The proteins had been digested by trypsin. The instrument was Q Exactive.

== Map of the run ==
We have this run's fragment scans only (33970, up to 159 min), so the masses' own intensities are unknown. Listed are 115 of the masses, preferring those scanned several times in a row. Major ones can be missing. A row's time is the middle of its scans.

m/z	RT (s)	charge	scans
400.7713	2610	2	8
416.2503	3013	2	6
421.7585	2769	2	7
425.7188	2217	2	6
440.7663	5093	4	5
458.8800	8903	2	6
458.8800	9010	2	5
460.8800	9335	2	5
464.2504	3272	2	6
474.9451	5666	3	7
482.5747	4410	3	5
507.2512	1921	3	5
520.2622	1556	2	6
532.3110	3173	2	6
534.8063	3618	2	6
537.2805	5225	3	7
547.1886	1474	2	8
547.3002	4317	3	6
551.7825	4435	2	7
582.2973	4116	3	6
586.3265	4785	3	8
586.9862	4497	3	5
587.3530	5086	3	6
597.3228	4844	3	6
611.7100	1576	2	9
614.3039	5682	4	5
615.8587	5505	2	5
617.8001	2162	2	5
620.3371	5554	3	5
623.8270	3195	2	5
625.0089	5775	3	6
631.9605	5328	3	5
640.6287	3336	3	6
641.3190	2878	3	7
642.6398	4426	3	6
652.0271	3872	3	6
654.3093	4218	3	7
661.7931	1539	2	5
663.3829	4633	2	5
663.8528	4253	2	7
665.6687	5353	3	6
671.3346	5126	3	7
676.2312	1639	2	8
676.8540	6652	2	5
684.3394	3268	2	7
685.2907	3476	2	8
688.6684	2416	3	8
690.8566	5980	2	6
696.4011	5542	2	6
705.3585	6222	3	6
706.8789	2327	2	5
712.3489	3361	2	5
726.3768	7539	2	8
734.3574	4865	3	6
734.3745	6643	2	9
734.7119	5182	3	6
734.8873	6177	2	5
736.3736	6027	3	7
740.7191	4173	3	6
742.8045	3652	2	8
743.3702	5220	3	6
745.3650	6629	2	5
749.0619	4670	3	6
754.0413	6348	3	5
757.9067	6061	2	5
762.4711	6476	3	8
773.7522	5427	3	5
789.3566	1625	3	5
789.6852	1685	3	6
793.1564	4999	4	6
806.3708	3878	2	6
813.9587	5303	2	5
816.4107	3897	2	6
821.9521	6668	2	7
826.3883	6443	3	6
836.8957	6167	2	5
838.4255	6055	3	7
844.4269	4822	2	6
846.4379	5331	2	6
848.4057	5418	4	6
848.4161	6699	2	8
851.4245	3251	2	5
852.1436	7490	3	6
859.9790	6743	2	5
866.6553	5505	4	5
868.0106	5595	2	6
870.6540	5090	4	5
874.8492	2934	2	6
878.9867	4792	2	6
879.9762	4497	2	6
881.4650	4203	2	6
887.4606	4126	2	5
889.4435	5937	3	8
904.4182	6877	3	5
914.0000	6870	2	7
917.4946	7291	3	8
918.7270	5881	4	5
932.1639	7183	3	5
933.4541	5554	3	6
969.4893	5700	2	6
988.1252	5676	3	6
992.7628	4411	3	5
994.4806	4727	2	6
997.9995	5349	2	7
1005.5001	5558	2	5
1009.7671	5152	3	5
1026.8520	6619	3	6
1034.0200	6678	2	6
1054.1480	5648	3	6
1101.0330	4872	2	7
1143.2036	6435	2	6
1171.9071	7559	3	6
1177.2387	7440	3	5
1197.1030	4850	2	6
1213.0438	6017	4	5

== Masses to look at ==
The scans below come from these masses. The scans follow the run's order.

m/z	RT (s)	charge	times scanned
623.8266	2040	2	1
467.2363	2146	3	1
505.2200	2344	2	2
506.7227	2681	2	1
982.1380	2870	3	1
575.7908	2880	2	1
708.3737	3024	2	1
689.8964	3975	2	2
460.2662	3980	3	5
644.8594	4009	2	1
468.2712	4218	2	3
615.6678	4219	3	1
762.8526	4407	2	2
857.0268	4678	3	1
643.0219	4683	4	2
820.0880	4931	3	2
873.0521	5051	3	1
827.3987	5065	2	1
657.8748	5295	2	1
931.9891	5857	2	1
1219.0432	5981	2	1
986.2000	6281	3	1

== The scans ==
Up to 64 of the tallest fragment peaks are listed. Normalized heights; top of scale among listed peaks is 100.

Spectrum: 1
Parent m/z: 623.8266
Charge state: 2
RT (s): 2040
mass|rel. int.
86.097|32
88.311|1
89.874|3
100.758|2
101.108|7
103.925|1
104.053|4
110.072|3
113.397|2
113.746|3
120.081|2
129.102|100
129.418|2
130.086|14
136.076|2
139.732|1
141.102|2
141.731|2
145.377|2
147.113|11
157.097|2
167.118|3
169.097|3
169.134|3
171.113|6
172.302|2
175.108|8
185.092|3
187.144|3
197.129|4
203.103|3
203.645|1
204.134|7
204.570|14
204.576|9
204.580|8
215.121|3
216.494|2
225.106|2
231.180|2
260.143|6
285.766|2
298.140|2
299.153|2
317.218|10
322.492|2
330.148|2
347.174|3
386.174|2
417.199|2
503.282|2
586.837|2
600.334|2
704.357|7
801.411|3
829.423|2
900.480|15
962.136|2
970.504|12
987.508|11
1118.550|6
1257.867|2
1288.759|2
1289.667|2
Peaks accounted for: immonium L/I at 86.097, a1 at 101.108, immonium M at 104.053, y1-H2O at 129.102, y1-NH3 at 130.086, y1 at 147.113, b2 at 260.143, y3 at 317.218, b3-NH3 at 330.148, b3 at 347.174, y5 at 503.282, y7 at 704.357, y9 at 900.480, y10 at 987.508, y11 at 1118.550
Candidate peptides: {"KMSPVSNADGLK": 0.99}

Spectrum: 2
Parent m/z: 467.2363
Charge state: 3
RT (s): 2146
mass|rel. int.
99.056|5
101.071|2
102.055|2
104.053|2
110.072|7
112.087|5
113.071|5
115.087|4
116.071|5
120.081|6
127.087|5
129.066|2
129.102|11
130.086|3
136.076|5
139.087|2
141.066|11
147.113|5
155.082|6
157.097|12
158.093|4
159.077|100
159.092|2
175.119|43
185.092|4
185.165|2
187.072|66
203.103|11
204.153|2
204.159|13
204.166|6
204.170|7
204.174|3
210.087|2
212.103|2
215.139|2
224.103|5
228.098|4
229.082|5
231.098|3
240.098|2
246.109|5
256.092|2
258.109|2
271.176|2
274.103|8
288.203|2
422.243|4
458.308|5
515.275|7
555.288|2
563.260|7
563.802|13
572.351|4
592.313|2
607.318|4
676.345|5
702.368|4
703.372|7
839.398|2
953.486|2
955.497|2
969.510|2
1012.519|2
Peaks accounted for: immonium E at 102.055, immonium R-NH3 at 112.087, internal PG-CO at 127.087, internal PG at 155.082, internal SP-CO at 157.097, y1-NH3 at 158.093, a2 at 159.077, y1 at 175.119, internal SP at 185.092, b2 at 187.072, a3 at 246.109, b3-H2O at 256.092, y2-NH3 at 271.176, b3 at 274.103, y2 at 288.203, y7 2+ at 422.243, y4 at 458.308, y9 2+ at 515.275, y10-NH3 2+ at 555.288, y10 2+ at 563.802, y5 at 572.351, y11 2+ at 607.318, y8-NH3 at 955.497, y9-NH3 at 1012.519
Candidate peptides: {"DASPGEDRNGLIR": 0.99}

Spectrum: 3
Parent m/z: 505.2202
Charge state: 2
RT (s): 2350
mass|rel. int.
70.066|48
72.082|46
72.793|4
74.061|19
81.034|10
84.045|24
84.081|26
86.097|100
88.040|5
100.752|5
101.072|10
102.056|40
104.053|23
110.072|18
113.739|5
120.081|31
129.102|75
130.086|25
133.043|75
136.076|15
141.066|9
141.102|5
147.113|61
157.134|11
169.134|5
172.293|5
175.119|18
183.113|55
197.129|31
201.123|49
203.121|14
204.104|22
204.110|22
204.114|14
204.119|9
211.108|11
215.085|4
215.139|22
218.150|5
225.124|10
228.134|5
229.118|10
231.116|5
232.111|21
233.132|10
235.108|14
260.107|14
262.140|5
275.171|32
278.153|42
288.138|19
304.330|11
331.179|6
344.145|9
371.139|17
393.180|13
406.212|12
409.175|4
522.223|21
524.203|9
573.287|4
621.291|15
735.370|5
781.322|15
Peaks accounted for: immonium V at 72.082, immonium E-H2O at 84.045, immonium K-NH3 at 84.081, immonium D at 88.040, a1 at 102.056, immonium M at 104.053, y1-H2O at 129.102, y1-NH3 at 130.086, immonium C(cam) at 133.043, y1 at 147.113, a2 at 201.123, b2-H2O at 211.108, b2 at 229.118, y2 at 278.153, internal VED at 344.145, b3-H2O at 371.139, y3 at 393.180, y4 at 522.223, y5 at 621.291, y6 at 781.322
Candidate peptides: {"EVC(+57.02)VEDMK": 0.99}

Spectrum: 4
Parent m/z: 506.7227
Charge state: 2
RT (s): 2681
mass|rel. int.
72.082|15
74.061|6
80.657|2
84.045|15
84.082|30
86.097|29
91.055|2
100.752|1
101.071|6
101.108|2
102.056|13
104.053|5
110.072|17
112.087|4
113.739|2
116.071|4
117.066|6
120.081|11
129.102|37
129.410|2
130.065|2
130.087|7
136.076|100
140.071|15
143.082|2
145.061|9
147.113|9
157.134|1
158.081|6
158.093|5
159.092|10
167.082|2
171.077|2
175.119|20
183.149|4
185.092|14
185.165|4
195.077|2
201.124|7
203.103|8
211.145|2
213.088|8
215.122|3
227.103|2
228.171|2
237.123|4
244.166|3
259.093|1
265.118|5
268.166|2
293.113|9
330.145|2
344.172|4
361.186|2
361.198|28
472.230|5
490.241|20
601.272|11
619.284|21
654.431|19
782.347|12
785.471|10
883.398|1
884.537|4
Peaks accounted for: immonium T at 74.061, immonium E-H2O at 84.045, a1 at 102.056, immonium R-NH3 at 112.087, immonium Y at 136.076, y1-NH3 at 158.093, immonium W at 159.092, y1 at 175.119, a2 at 203.103, b2-H2O at 213.088, internal TY-CO at 237.123, internal EE at 259.093, internal TY at 265.118, internal YE at 293.113, y2-NH3 at 344.172, y2 at 361.198, y3-H2O at 472.230, y3 at 490.241, y4-H2O at 601.272, y4 at 619.284, y5 at 782.347, y6 at 883.398
Candidate peptides: {"ETYEEWR": 0.99}

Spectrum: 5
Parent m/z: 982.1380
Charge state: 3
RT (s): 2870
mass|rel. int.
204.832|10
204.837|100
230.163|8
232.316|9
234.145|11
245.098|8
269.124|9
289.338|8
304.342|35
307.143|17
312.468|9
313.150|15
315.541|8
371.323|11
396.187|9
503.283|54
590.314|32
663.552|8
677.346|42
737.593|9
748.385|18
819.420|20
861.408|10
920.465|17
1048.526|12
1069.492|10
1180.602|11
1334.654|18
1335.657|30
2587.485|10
Peaks accounted for: y2 at 234.145, internal PSQ at 313.150, y5 at 503.283, y6 at 590.314, y7 at 677.346, y8 at 748.385, y9 at 819.420, b9 at 861.408, y10 at 920.465, y11 at 1048.526, y14 at 1334.654, y14 13C at 1335.657
Candidate peptides: {"AAAPSQTAYGASQGYSVGTQQTAASSPATSK": 0.90}

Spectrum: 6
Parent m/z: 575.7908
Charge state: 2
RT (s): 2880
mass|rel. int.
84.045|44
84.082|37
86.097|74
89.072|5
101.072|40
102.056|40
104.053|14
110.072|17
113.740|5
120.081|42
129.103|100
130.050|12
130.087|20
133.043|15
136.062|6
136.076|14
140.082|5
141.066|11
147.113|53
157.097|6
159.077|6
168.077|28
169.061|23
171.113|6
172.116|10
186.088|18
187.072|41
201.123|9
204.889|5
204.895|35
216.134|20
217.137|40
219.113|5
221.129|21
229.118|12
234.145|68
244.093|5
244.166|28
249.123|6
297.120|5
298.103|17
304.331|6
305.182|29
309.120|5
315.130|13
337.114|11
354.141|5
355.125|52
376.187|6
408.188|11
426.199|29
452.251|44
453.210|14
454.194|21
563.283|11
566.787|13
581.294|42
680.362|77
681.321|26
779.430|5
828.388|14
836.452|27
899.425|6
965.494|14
Peaks accounted for: immonium E-H2O at 84.045, immonium K-NH3 at 84.082, a1 at 101.072, immonium E at 102.056, immonium F at 120.081, y1-H2O at 129.103, y1-NH3 at 130.087, internal AS-H2O at 141.066, y1 at 147.113, internal GV at 157.097, internal AS at 159.077, b2-H2O at 168.077, b2-NH3 at 169.061, b2 at 186.088, internal GE at 187.072, internal VE-CO at 201.123, y2-H2O at 216.134, internal FA at 219.113, internal VE at 229.118, y2 at 234.145, internal GEG at 244.093, b3-H2O at 297.120, b3-NH3 at 298.103, y3 at 305.182, b3 at 315.130, b4-H2O at 354.141, b4-NH3 at 355.125, internal VEF at 376.187, y4 at 452.251, b5-H2O at 453.210, b5-NH3 at 454.194, y5-H2O at 563.283, precursor-H2O 2+ at 566.787, y5 at 581.294, y6 at 680.362, b7-H2O at 681.321, y7 at 779.430, b8-H2O at 828.388, y8 at 836.452, b9-H2O at 899.425, y9 at 965.494
Candidate peptides: {"QGEGVVEFASK": 0.99}

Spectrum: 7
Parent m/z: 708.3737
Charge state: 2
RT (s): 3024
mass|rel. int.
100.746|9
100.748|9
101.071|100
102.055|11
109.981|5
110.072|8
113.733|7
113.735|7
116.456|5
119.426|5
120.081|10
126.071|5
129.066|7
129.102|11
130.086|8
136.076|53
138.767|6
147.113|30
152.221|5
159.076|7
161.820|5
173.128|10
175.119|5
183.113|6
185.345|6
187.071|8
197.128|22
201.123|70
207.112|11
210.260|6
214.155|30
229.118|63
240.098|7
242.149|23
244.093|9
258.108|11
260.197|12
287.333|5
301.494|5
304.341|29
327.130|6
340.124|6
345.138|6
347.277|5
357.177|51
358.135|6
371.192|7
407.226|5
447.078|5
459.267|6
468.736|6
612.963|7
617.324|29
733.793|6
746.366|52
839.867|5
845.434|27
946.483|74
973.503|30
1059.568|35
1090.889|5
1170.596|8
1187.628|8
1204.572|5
Peaks accounted for: immonium Q at 101.071, immonium E at 102.055, y1-H2O at 129.102, y1-NH3 at 130.086, y1 at 147.113, a2 at 201.123, internal QL-CO at 214.155, b2 at 229.118, internal EQ-H2O at 240.098, internal QL at 242.149, internal EN at 244.093, internal EQ at 258.108, y2 at 260.197, internal ENN-H2O at 340.124, b3 at 357.177, internal ENN at 358.135, internal EQL at 371.192, y5 at 617.324, y6 at 746.366, y7 at 845.434, y8 at 946.483, y9 at 1059.568, y10-NH3 at 1170.596, y10 at 1187.628
Candidate peptides: {"VEQLTVENNELK": 0.99}

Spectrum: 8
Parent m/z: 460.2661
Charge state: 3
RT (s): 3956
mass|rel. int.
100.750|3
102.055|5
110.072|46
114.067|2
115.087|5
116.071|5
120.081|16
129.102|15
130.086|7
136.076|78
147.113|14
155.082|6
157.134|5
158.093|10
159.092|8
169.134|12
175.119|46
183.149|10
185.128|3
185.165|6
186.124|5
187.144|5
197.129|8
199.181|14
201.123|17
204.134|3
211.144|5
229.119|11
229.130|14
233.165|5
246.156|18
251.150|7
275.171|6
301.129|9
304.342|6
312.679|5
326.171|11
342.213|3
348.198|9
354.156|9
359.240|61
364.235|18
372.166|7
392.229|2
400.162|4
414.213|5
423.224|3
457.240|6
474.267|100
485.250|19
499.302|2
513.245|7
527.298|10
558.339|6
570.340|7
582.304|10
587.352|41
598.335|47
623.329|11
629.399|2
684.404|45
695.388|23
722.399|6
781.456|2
Peaks accounted for: immonium H at 110.072, immonium Y at 136.076, internal LA-CO at 157.134, y1-NH3 at 158.093, y1 at 175.119, internal PL-CO at 183.149, internal LA at 185.128, a2 at 199.181, internal LD-CO at 201.123, internal PL at 211.144, internal LD at 229.119, y2-NH3 at 229.130, y2 at 246.156, internal LH at 251.150, internal HY at 301.129, internal PLD at 326.171, y3-NH3 at 342.213, b6 2+ at 348.198, y3 at 359.240, b3 at 364.235, internal HYA at 372.166, internal LHY at 414.213, internal PPLD at 423.224, y4-NH3 at 457.240, y4 at 474.267, internal LHYA at 485.250, a4 at 499.302, b4 at 527.298, a5 at 570.340, y5 at 587.352, b5 at 598.335, y6 at 684.404, b6 at 695.388, y7 at 781.456
Candidate peptides: {"ILHYAPPLDLAR": 0.99}

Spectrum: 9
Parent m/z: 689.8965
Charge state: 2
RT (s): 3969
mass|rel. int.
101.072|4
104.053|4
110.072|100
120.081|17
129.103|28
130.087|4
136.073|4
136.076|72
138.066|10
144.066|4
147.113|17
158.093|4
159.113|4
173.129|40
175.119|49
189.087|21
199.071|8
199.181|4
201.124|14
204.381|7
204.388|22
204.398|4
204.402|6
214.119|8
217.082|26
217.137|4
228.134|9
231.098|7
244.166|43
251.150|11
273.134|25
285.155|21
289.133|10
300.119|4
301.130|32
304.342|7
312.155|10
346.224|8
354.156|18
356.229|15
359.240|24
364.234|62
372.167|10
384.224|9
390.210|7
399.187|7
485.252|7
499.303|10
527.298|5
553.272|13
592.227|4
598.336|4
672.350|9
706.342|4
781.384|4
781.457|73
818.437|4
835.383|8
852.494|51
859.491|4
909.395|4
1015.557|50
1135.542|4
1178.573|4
The same neutral mass as scan 8, at another charge and at about the same time. Shared peaks include that scan's b3, b4, b5, y1, y3 and y7.
Peaks accounted for: immonium H at 110.072, immonium Y at 136.076, y1-NH3 at 158.093, y1 at 175.119, a2 at 199.181, internal LH at 251.150, internal HY-CO at 273.134, internal HY at 301.130, b3-H2O at 346.224, y3 at 359.240, b3 at 364.234, internal HYA at 372.167, internal LHYA at 485.252, a4 at 499.303, b4 at 527.298, b5 at 598.336, y7 at 781.457, y8 at 852.494, y9 at 1015.557
Candidate peptides: {"ILHYAPPLDLAR": 0.90}

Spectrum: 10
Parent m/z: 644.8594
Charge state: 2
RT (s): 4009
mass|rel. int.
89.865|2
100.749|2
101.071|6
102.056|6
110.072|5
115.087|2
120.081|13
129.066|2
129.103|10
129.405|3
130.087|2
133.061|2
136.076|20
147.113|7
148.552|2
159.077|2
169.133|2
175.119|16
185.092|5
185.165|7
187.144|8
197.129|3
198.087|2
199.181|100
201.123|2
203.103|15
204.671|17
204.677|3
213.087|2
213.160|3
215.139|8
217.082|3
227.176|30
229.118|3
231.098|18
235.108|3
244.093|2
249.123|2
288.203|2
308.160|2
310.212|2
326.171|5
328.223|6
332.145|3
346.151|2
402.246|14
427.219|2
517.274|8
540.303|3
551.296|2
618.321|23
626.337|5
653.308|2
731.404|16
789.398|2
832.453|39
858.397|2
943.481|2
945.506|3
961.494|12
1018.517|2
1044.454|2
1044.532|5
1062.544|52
Peaks accounted for: immonium E at 102.056, y1 at 175.119, internal IT-CO at 187.144, internal IT-H2O at 197.129, a2 at 199.181, internal TE-CO at 203.103, internal TE-H2O at 213.087, internal IT at 215.139, internal TD at 217.082, b2 at 227.176, internal TE at 231.098, y2 at 288.203, b3-H2O at 310.212, b3 at 328.223, internal TET at 332.145, y3 at 402.246, y4 at 517.274, b5-H2O at 540.303, y5 at 618.321, y6 at 731.404, y7 at 832.453, y8-H2O at 943.481, y8 at 961.494, y9-H2O at 1044.532, y9 at 1062.544
Candidate peptides: {"LITETLTDNLR": 0.99}

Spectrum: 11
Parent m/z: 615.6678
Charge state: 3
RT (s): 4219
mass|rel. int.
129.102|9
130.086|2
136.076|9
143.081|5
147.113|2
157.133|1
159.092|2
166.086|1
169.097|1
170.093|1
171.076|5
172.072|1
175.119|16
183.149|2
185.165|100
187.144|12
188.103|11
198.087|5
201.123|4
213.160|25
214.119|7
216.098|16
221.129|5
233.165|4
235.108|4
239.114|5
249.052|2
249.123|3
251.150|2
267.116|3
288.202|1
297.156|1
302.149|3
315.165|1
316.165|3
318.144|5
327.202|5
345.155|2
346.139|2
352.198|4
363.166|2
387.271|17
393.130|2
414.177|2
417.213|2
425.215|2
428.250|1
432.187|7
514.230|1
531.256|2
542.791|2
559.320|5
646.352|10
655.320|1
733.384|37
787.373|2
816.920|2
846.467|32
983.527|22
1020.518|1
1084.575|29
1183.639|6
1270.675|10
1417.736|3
Peaks accounted for: y1 at 175.119, a2 at 185.165, internal NT-CO at 188.103, internal NT-H2O at 198.087, internal VT at 201.123, b2 at 213.160, internal VN at 214.119, internal NT at 216.098, internal TF-CO at 221.129, internal FS at 235.108, internal TH at 239.114, internal TF at 249.123, internal HL at 251.150, y2 at 288.202, y6-NH3 2+ at 315.165, b3 at 327.202, internal NTF-H2O at 345.155, internal THL at 352.198, internal NTF at 363.166, y3 at 387.271, internal SVTH at 425.215, b4 at 428.250, y10 2+ at 542.791, y5 at 559.320, y6 at 646.352, y7 at 733.384, y15 2+ at 816.920, y8 at 846.467, y9 at 983.527, y10 at 1084.575, y11 at 1183.639, y12 at 1270.675, y13 at 1417.736
Candidate peptides: {"IVNTFSVTHLSSGDVLR": 0.99}

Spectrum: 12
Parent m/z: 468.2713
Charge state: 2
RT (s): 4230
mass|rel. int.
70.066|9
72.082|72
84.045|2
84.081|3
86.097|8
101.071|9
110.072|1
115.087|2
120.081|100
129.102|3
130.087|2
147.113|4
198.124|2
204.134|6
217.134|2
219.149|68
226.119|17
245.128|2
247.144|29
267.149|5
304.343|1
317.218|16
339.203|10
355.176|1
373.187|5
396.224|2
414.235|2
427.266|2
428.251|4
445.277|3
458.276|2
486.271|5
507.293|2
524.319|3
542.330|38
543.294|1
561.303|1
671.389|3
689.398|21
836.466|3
Peaks accounted for: immonium P at 70.066, immonium V at 72.082, immonium Q-NH3 at 84.045, immonium K-NH3 at 84.081, immonium L/I at 86.097, immonium Q at 101.071, immonium F at 120.081, y1-H2O at 129.102, y1-NH3 at 130.087, y1 at 147.113, internal PQ-CO at 198.124, y2 at 204.134, internal FP-CO at 217.134, a2 at 219.149, internal PQ at 226.119, internal FP at 245.128, b2 at 247.144, y3 at 317.218, internal PQL at 339.203, internal FPQ at 373.187, internal PQLG at 396.224, y4-H2O at 427.266, y4-NH3 at 428.251, y4 at 445.277, internal FPQL at 486.271, y5 at 542.330, y6 at 689.398, y7 at 836.466
Candidate peptides: {"VFFPQLGK": 0.99}

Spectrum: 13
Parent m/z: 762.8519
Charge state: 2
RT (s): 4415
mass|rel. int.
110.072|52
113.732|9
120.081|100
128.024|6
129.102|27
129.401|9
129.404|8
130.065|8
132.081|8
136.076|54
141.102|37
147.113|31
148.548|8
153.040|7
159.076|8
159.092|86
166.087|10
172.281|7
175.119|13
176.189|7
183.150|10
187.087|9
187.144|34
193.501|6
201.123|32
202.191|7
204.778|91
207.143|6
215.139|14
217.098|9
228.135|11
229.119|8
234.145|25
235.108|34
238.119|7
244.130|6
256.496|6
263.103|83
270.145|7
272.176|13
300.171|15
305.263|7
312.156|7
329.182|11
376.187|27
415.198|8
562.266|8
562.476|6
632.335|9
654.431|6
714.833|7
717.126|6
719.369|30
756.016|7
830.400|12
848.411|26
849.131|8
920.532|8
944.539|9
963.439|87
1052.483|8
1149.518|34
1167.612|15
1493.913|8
Peaks accounted for: immonium F at 120.081, y1-H2O at 129.102, y1 at 147.113, immonium W at 159.092, internal LS at 201.123, internal NL at 228.135, internal DL at 229.119, y2 at 234.145, a2 at 235.108, b2 at 263.103, internal LW-CO at 272.176, internal LW at 300.171, b3 at 376.187, internal DLW at 415.198, b4 at 562.266, y6 at 632.335, y7 at 719.369, y8-H2O at 830.400, y8 at 848.411, y9 at 963.439, y10 at 1149.518
Candidate peptides: {"FDLWDESGNNLSK": 0.99}

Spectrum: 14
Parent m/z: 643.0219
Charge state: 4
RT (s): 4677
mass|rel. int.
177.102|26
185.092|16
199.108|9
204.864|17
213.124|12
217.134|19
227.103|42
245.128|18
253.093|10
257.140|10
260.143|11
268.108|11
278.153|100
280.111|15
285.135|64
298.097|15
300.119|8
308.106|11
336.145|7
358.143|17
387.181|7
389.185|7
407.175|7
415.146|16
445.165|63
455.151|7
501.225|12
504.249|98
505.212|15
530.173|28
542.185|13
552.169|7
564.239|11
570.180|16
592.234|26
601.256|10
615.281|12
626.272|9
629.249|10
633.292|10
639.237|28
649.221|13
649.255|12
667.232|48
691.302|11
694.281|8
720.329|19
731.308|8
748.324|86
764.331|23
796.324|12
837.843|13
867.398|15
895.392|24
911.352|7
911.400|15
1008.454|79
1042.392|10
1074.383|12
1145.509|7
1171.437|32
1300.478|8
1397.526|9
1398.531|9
Peaks accounted for: internal PS at 185.092, internal EP-CO at 199.108, internal FP-CO at 217.134, internal EP at 227.103, internal FP at 245.128, internal DH at 253.093, a2 at 257.140, y2-H2O at 260.143, y2 at 278.153, internal C(+57.02)F-CO at 280.111, b2 at 285.135, internal HC(+57.02) at 298.097, internal PSD at 300.119, internal C(+57.02)F at 308.106, internal MEP at 358.143, y3-H2O at 389.185, internal C(+57.02)FV at 407.175, internal PSDD at 415.146, b3 at 445.165, y4 at 504.249, internal PFME at 505.212, internal PSDDD at 530.173, a4 at 564.239, b4 at 592.234, y5-H2O at 615.281, y5 at 633.292, internal PSDDDH at 667.232, b5 at 691.302, a6 at 720.329, internal PFMEPE at 731.308, b6 at 748.324, y6 at 764.331, y14 2+ at 837.843, a7 at 867.398, b7 at 895.392, y7 at 911.400, y8 at 1008.454, y9 at 1145.509
Candidate peptides: {"FHC(+57.02)FVGFPSDDDHPFMEPEMK": 0.99}

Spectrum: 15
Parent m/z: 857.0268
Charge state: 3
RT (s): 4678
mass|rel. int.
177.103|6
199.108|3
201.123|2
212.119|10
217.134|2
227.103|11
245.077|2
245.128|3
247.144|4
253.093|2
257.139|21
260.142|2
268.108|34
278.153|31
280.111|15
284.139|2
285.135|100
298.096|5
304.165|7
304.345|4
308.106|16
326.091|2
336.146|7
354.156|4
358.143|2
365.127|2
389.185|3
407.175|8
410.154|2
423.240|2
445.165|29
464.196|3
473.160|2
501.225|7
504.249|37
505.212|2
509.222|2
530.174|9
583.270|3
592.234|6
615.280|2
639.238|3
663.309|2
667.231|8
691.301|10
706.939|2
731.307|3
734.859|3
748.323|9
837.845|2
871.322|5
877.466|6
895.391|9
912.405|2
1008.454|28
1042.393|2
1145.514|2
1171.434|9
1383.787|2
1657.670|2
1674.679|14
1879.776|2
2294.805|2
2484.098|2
Same neutral mass as scan 14, in a different charge state and at about the same time. Recurring here: that scan's b5, b6, b7, y2, y4, y8, y9 and y14 2+.
Peaks accounted for: internal EP-CO at 199.108, internal FP-CO at 217.134, internal EP at 227.103, internal FP at 245.128, internal FV at 247.144, internal DH at 253.093, a2 at 257.139, y2-H2O at 260.142, y2 at 278.153, internal C(+57.02)F-CO at 280.111, b2 at 285.135, internal HC(+57.02) at 298.096, internal FVG at 304.165, internal C(+57.02)F at 308.106, internal MEP at 358.143, y3-H2O at 389.185, internal C(+57.02)FV at 407.175, b3 at 445.165, internal C(+57.02)FVG at 464.196, y4 at 504.249, internal PFME at 505.212, internal PSDDD at 530.174, b4 at 592.234, y5-H2O at 615.280, a5 at 663.309, internal PSDDDH at 667.231, b5 at 691.301, internal PFMEPE at 731.307, b6 at 748.323, y14 2+ at 837.845, b7 at 895.391, y8 at 1008.454, y9 at 1145.514, y14 at 1674.679
Candidate peptides: {"FHC(+57.02)FVGFPSDDDHPFMEPEMK": 0.99}

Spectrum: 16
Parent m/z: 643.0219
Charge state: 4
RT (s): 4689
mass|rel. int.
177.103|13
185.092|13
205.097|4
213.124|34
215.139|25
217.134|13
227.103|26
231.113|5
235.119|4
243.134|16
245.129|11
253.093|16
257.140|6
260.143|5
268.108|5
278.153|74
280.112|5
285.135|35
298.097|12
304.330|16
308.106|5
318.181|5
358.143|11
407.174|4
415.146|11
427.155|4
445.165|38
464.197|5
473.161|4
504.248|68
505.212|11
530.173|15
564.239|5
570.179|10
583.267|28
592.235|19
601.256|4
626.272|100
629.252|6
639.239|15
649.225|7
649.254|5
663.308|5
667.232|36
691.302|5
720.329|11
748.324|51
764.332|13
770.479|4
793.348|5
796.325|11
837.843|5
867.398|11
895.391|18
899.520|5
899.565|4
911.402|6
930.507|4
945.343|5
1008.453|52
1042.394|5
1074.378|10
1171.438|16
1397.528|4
Same precursor as scan 14 and at about the same time. Shared peaks include scan 14's b6, b7, y2, y4, y6, y7, y8 and y14 2+.
Peaks accounted for: a2 at 257.140, y2-H2O at 260.143, y2 at 278.153, b2 at 285.135, internal MEP at 358.143, internal C(+57.02)FV at 407.174, internal PSDD at 415.146, b3-H2O at 427.155, b3 at 445.165, internal C(+57.02)FVG at 464.197, y4 at 504.248, internal PFME at 505.212, internal PSDDD at 530.173, a4 at 564.239, b4 at 592.235, a5 at 663.308, internal PSDDDH at 667.232, b5 at 691.302, a6 at 720.329, b6 at 748.324, y6 at 764.332, y14 2+ at 837.843, a7 at 867.398, b7 at 895.391, y7 at 911.402, y8 at 1008.453
Candidate peptides: {"FHC(+57.02)FVGFPSDDDHPFMEPEMK": 0.99}

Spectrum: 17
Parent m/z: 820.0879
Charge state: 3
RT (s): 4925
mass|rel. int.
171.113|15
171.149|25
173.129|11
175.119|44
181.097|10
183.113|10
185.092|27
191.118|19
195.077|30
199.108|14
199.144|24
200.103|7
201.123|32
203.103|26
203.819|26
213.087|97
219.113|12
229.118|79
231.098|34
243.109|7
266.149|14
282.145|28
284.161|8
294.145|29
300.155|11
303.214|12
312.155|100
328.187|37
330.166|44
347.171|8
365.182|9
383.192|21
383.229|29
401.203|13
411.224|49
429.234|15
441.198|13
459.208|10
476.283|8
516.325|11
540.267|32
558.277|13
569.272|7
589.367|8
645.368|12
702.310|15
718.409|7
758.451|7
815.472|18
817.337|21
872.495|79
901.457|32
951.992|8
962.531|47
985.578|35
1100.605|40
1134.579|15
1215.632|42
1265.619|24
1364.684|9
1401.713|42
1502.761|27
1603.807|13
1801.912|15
Peaks accounted for: internal IG at 171.113, internal VV-CO at 171.149, internal TV-CO at 173.129, y1 at 175.119, internal PT-H2O at 181.097, internal TV-H2O at 183.113, internal PT at 199.108, internal VV at 199.144, internal TV at 201.123, a2 at 203.103, b2-H2O at 213.087, internal VE at 229.118, b2 at 231.098, internal PTT-H2O at 282.145, internal PTT at 300.155, y2 at 303.214, b3-H2O at 312.155, internal VVE at 328.187, b3 at 330.166, internal PTTT at 401.203, b4-H2O at 411.224, b4 at 429.234, y4 at 516.325, b5-H2O at 540.267, b5 at 558.277, y5 at 645.368, internal PTTTWD at 702.310, y6 at 758.451, y7 at 815.472, y8 at 872.495, y16 2+ at 901.457, y9 at 985.578, y10 at 1100.605, y11 at 1215.632, y12 at 1401.713, y13 at 1502.761, y14 at 1603.807, y16 at 1801.912
Candidate peptides: {"ETVVEVPTTTWDDIGGLENVKR": 0.99}
Probably co-isolated: FAQNIQEAGHVMGDPFEISTLR, charge 3, m/z 820.74; its peaks: b2 at 219.113, b3 at 347.171, y4 at 476.283, y5 at 589.367, y6 at 718.409, y8 at 962.531, y10 at 1134.579, y11 at 1265.619, y12 at 1364.684

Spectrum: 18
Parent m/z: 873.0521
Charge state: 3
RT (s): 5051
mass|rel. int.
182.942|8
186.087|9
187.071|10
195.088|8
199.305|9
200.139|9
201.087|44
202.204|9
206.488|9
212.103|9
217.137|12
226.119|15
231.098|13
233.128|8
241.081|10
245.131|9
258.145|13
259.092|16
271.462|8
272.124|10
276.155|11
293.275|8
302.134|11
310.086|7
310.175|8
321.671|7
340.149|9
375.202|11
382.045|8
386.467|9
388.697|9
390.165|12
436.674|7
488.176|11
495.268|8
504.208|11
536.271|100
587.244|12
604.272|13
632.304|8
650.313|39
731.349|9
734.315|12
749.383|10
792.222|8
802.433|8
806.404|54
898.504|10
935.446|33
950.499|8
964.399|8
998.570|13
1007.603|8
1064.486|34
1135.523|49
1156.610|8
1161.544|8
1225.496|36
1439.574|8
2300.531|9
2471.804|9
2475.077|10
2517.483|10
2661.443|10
Peaks accounted for: internal GE at 187.071, internal AE at 201.087, internal NP at 212.103, internal TE at 231.098, internal EE-H2O at 241.081, y2-H2O at 258.145, internal EE at 259.092, internal AAE at 272.124, y2 at 276.155, internal PYE at 390.165, b5-NH3 at 488.176, internal NPYE at 504.208, y4 at 536.271, b6-NH3 at 587.244, b6 at 604.272, y5-H2O at 632.304, y5 at 650.313, b7-NH3 at 734.315, y6 at 749.383, y7 at 806.404, y8 at 935.446, b9-NH3 at 964.399, y9 at 1064.486, y10 at 1135.523, b11 at 1225.496
Candidate peptides: {"FGEGNVFTEEDWAAEEGVNPYEK": 0.90}

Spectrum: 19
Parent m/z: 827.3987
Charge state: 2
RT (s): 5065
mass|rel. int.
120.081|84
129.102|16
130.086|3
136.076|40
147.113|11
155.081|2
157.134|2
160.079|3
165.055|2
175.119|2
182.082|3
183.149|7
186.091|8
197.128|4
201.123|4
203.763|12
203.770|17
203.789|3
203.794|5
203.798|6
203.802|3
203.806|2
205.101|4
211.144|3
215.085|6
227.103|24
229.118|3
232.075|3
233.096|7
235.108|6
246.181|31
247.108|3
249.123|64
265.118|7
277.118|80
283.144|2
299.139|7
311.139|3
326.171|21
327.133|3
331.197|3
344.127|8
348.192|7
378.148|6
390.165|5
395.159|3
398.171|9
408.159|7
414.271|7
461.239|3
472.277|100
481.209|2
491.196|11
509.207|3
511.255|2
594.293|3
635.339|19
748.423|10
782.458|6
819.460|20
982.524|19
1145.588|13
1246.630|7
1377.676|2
Peaks accounted for: immonium F at 120.081, y1-H2O at 129.102, y1-NH3 at 130.086, immonium Y at 136.076, y1 at 147.113, internal EV-CO at 201.123, internal MT-CO at 205.101, internal MT-H2O at 215.085, internal PE at 227.103, internal EV at 229.118, internal MT at 233.096, internal YA at 235.108, y2 at 246.181, internal TY-H2O at 247.108, a2 at 249.123, internal TY at 265.118, b2 at 277.118, internal YY-CO at 299.139, internal PEV at 326.171, internal YY at 327.133, internal YAL at 348.192, internal YPE at 390.165, internal YYA at 398.171, b3 at 408.159, y4 at 472.277, a4 at 481.209, b4-H2O at 491.196, b4 at 509.207, internal YYAL at 511.255, y5 at 635.339, y6 at 748.423, y7 at 819.460, y8 at 982.524, y9 at 1145.588, y10 at 1246.630, y11 at 1377.676
Candidate peptides: {"FEMTYYALYPEVK": 0.99}

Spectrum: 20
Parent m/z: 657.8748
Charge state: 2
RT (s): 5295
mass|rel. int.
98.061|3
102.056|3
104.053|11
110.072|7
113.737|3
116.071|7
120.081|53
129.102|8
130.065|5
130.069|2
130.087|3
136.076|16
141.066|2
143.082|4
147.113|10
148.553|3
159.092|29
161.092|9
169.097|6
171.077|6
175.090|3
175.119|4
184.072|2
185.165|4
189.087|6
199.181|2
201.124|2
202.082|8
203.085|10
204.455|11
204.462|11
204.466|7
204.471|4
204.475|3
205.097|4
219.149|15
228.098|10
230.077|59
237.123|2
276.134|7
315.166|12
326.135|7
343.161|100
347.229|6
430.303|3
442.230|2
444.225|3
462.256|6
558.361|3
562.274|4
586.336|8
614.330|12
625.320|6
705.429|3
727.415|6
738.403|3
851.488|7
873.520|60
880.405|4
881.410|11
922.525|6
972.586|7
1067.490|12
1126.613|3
Peaks accounted for: immonium F at 120.081, y1-H2O at 129.102, y1-NH3 at 130.087, y1 at 147.113, internal PA at 169.097, a2 at 202.082, b2 at 230.077, internal FQ at 276.134, a3 at 315.166, b3-NH3 at 326.135, b3 at 343.161, y4 at 430.303, b4 at 442.230, internal PAFQ at 444.225, y5 at 558.361, internal PAFQGL at 614.330, y6 at 705.429, y8 at 873.520, y9 at 972.586
Candidate peptides: {"NDLVPAFQGLLK": 0.99}
Probably co-isolated: STGFALIYDSLK, charge 2, m/z 657.85; its peaks: b2 at 189.087, y3 at 347.229, y4 at 462.256, y5 at 625.320, y6 at 738.403, y7 at 851.488, y8 at 922.525, y10 at 1126.613

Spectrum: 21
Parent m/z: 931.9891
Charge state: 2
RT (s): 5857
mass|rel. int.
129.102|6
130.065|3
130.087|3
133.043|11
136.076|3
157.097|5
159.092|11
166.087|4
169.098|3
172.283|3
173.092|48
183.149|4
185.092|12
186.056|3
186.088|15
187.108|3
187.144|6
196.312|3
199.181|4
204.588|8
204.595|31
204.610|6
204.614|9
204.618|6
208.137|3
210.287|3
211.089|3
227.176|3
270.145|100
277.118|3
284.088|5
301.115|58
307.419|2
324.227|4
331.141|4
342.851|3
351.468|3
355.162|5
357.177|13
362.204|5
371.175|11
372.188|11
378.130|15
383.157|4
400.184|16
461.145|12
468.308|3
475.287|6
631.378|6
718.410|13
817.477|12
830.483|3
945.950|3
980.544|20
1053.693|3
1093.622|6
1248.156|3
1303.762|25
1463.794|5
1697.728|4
Peaks accounted for: y1-H2O at 129.102, y1-NH3 at 130.087, immonium C(cam) at 133.043, immonium Y at 136.076, b2 at 186.088, b3-NH3 at 284.088, b3 at 301.115, internal PLL at 324.227, y3 at 362.204, internal C(+57.02)PL at 371.175, a4 at 372.188, b4-NH3 at 383.157, b4 at 400.184, y4 at 475.287, y6 at 631.378, y7 at 718.410, y8 at 817.477, y9 at 980.544, y10 at 1093.622, y12 at 1303.762, y13 at 1463.794
Candidate peptides: {"ANDVC(+57.02)PLLYVSGVLSQK": 0.99}

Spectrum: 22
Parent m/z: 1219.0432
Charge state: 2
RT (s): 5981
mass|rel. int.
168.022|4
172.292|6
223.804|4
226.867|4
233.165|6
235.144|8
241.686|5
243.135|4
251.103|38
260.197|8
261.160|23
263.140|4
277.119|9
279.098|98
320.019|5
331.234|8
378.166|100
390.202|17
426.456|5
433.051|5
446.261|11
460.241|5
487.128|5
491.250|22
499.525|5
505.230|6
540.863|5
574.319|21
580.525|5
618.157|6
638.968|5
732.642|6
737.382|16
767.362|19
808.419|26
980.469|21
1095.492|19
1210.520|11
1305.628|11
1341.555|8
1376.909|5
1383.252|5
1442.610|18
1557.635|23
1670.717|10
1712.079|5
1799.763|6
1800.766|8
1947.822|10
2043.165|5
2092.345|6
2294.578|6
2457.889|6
Peaks accounted for: internal LF-CO at 233.165, internal YV-CO at 235.144, internal EL at 243.135, a2 at 251.103, y2 at 260.197, internal LF at 261.160, internal YV at 263.140, internal FE at 277.119, b2 at 279.098, y3 at 331.234, b3 at 378.166, internal LFE at 390.202, y4 at 446.261, b4 at 491.250, internal FELD at 505.230, y5 at 574.319, y6 at 737.382, b6 at 767.362, y7 at 808.419, y9 at 980.469, y10 at 1095.492, y11 at 1210.520, y12 at 1341.555, y13 at 1442.610, y14 at 1557.635, y15 at 1670.717, y16 at 1799.763, y16 13C at 1800.766
Candidate peptides: {"DYVLFELDTMDDGDAYQDALK": 0.99}

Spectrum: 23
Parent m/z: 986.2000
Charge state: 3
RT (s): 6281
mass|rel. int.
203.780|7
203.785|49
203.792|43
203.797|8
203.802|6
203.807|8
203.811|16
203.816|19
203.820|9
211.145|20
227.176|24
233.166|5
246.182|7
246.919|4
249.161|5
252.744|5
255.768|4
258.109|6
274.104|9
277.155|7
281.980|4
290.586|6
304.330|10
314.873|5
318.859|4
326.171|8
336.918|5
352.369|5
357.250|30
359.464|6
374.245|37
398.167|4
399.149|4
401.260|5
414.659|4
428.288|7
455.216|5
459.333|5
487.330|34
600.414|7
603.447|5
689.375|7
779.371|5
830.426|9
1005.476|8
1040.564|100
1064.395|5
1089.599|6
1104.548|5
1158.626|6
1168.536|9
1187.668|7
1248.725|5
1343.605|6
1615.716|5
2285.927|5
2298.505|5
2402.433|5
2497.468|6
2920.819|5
Peaks accounted for: b2 at 227.176, y5-H2O 2+ at 249.161, internal PLD at 326.171, y3 at 357.250, b3 at 374.245, y4 at 428.288, internal PLDE at 455.216, a4 at 459.333, b4 at 487.330, b5 at 600.414, y8 at 830.426, y10 at 1040.564, b11 at 1187.668
Candidate peptides: {"LLFLITDSGQVLGQ(+0.98)ETSIPLDEASAPLK": 0.45, "LLFLITDSGQVLGQETSIPLDEASAPLK as its M+1 isotope": 0.35, "LLFLITDSGQ(+0.98)VLGQETSIPLDEASAPLK": 0.10}

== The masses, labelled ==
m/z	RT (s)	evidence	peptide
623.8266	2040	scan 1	KMSPVSNADGLK
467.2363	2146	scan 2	DASPGEDRNGLIR
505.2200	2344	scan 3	EVC(+57.02)VEDMK
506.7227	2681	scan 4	ETYEEWR
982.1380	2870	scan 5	AAAPSQTAYGASQGYSVGTQQTAASSPATSK
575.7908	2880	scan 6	QGEGVVEFASK
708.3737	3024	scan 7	VEQLTVENNELK
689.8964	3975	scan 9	ILHYAPPLDLAR
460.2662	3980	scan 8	ILHYAPPLDLAR
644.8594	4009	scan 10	LITETLTDNLR
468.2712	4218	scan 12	VFFPQLGK
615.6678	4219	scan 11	IVNTFSVTHLSSGDVLR
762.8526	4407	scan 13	FDLWDESGNNLSK
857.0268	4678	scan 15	FHC(+57.02)FVGFPSDDDHPFMEPEMK
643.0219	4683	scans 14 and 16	FHC(+57.02)FVGFPSDDDHPFMEPEMK
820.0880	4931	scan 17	ETVVEVPTTTWDDIGGLENVKR
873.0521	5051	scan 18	FGEGNVFTEEDWAAEEGVNPYEK
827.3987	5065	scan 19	FEMTYYALYPEVK
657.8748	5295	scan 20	NDLVPAFQGLLK
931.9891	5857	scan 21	ANDVC(+57.02)PLLYVSGVLSQK
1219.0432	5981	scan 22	DYVLFELDTMDDGDAYQDALK
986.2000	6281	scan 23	LLFLITDSGQVLGQ(+0.98)ETSIPLDEASAPLK (uncertain)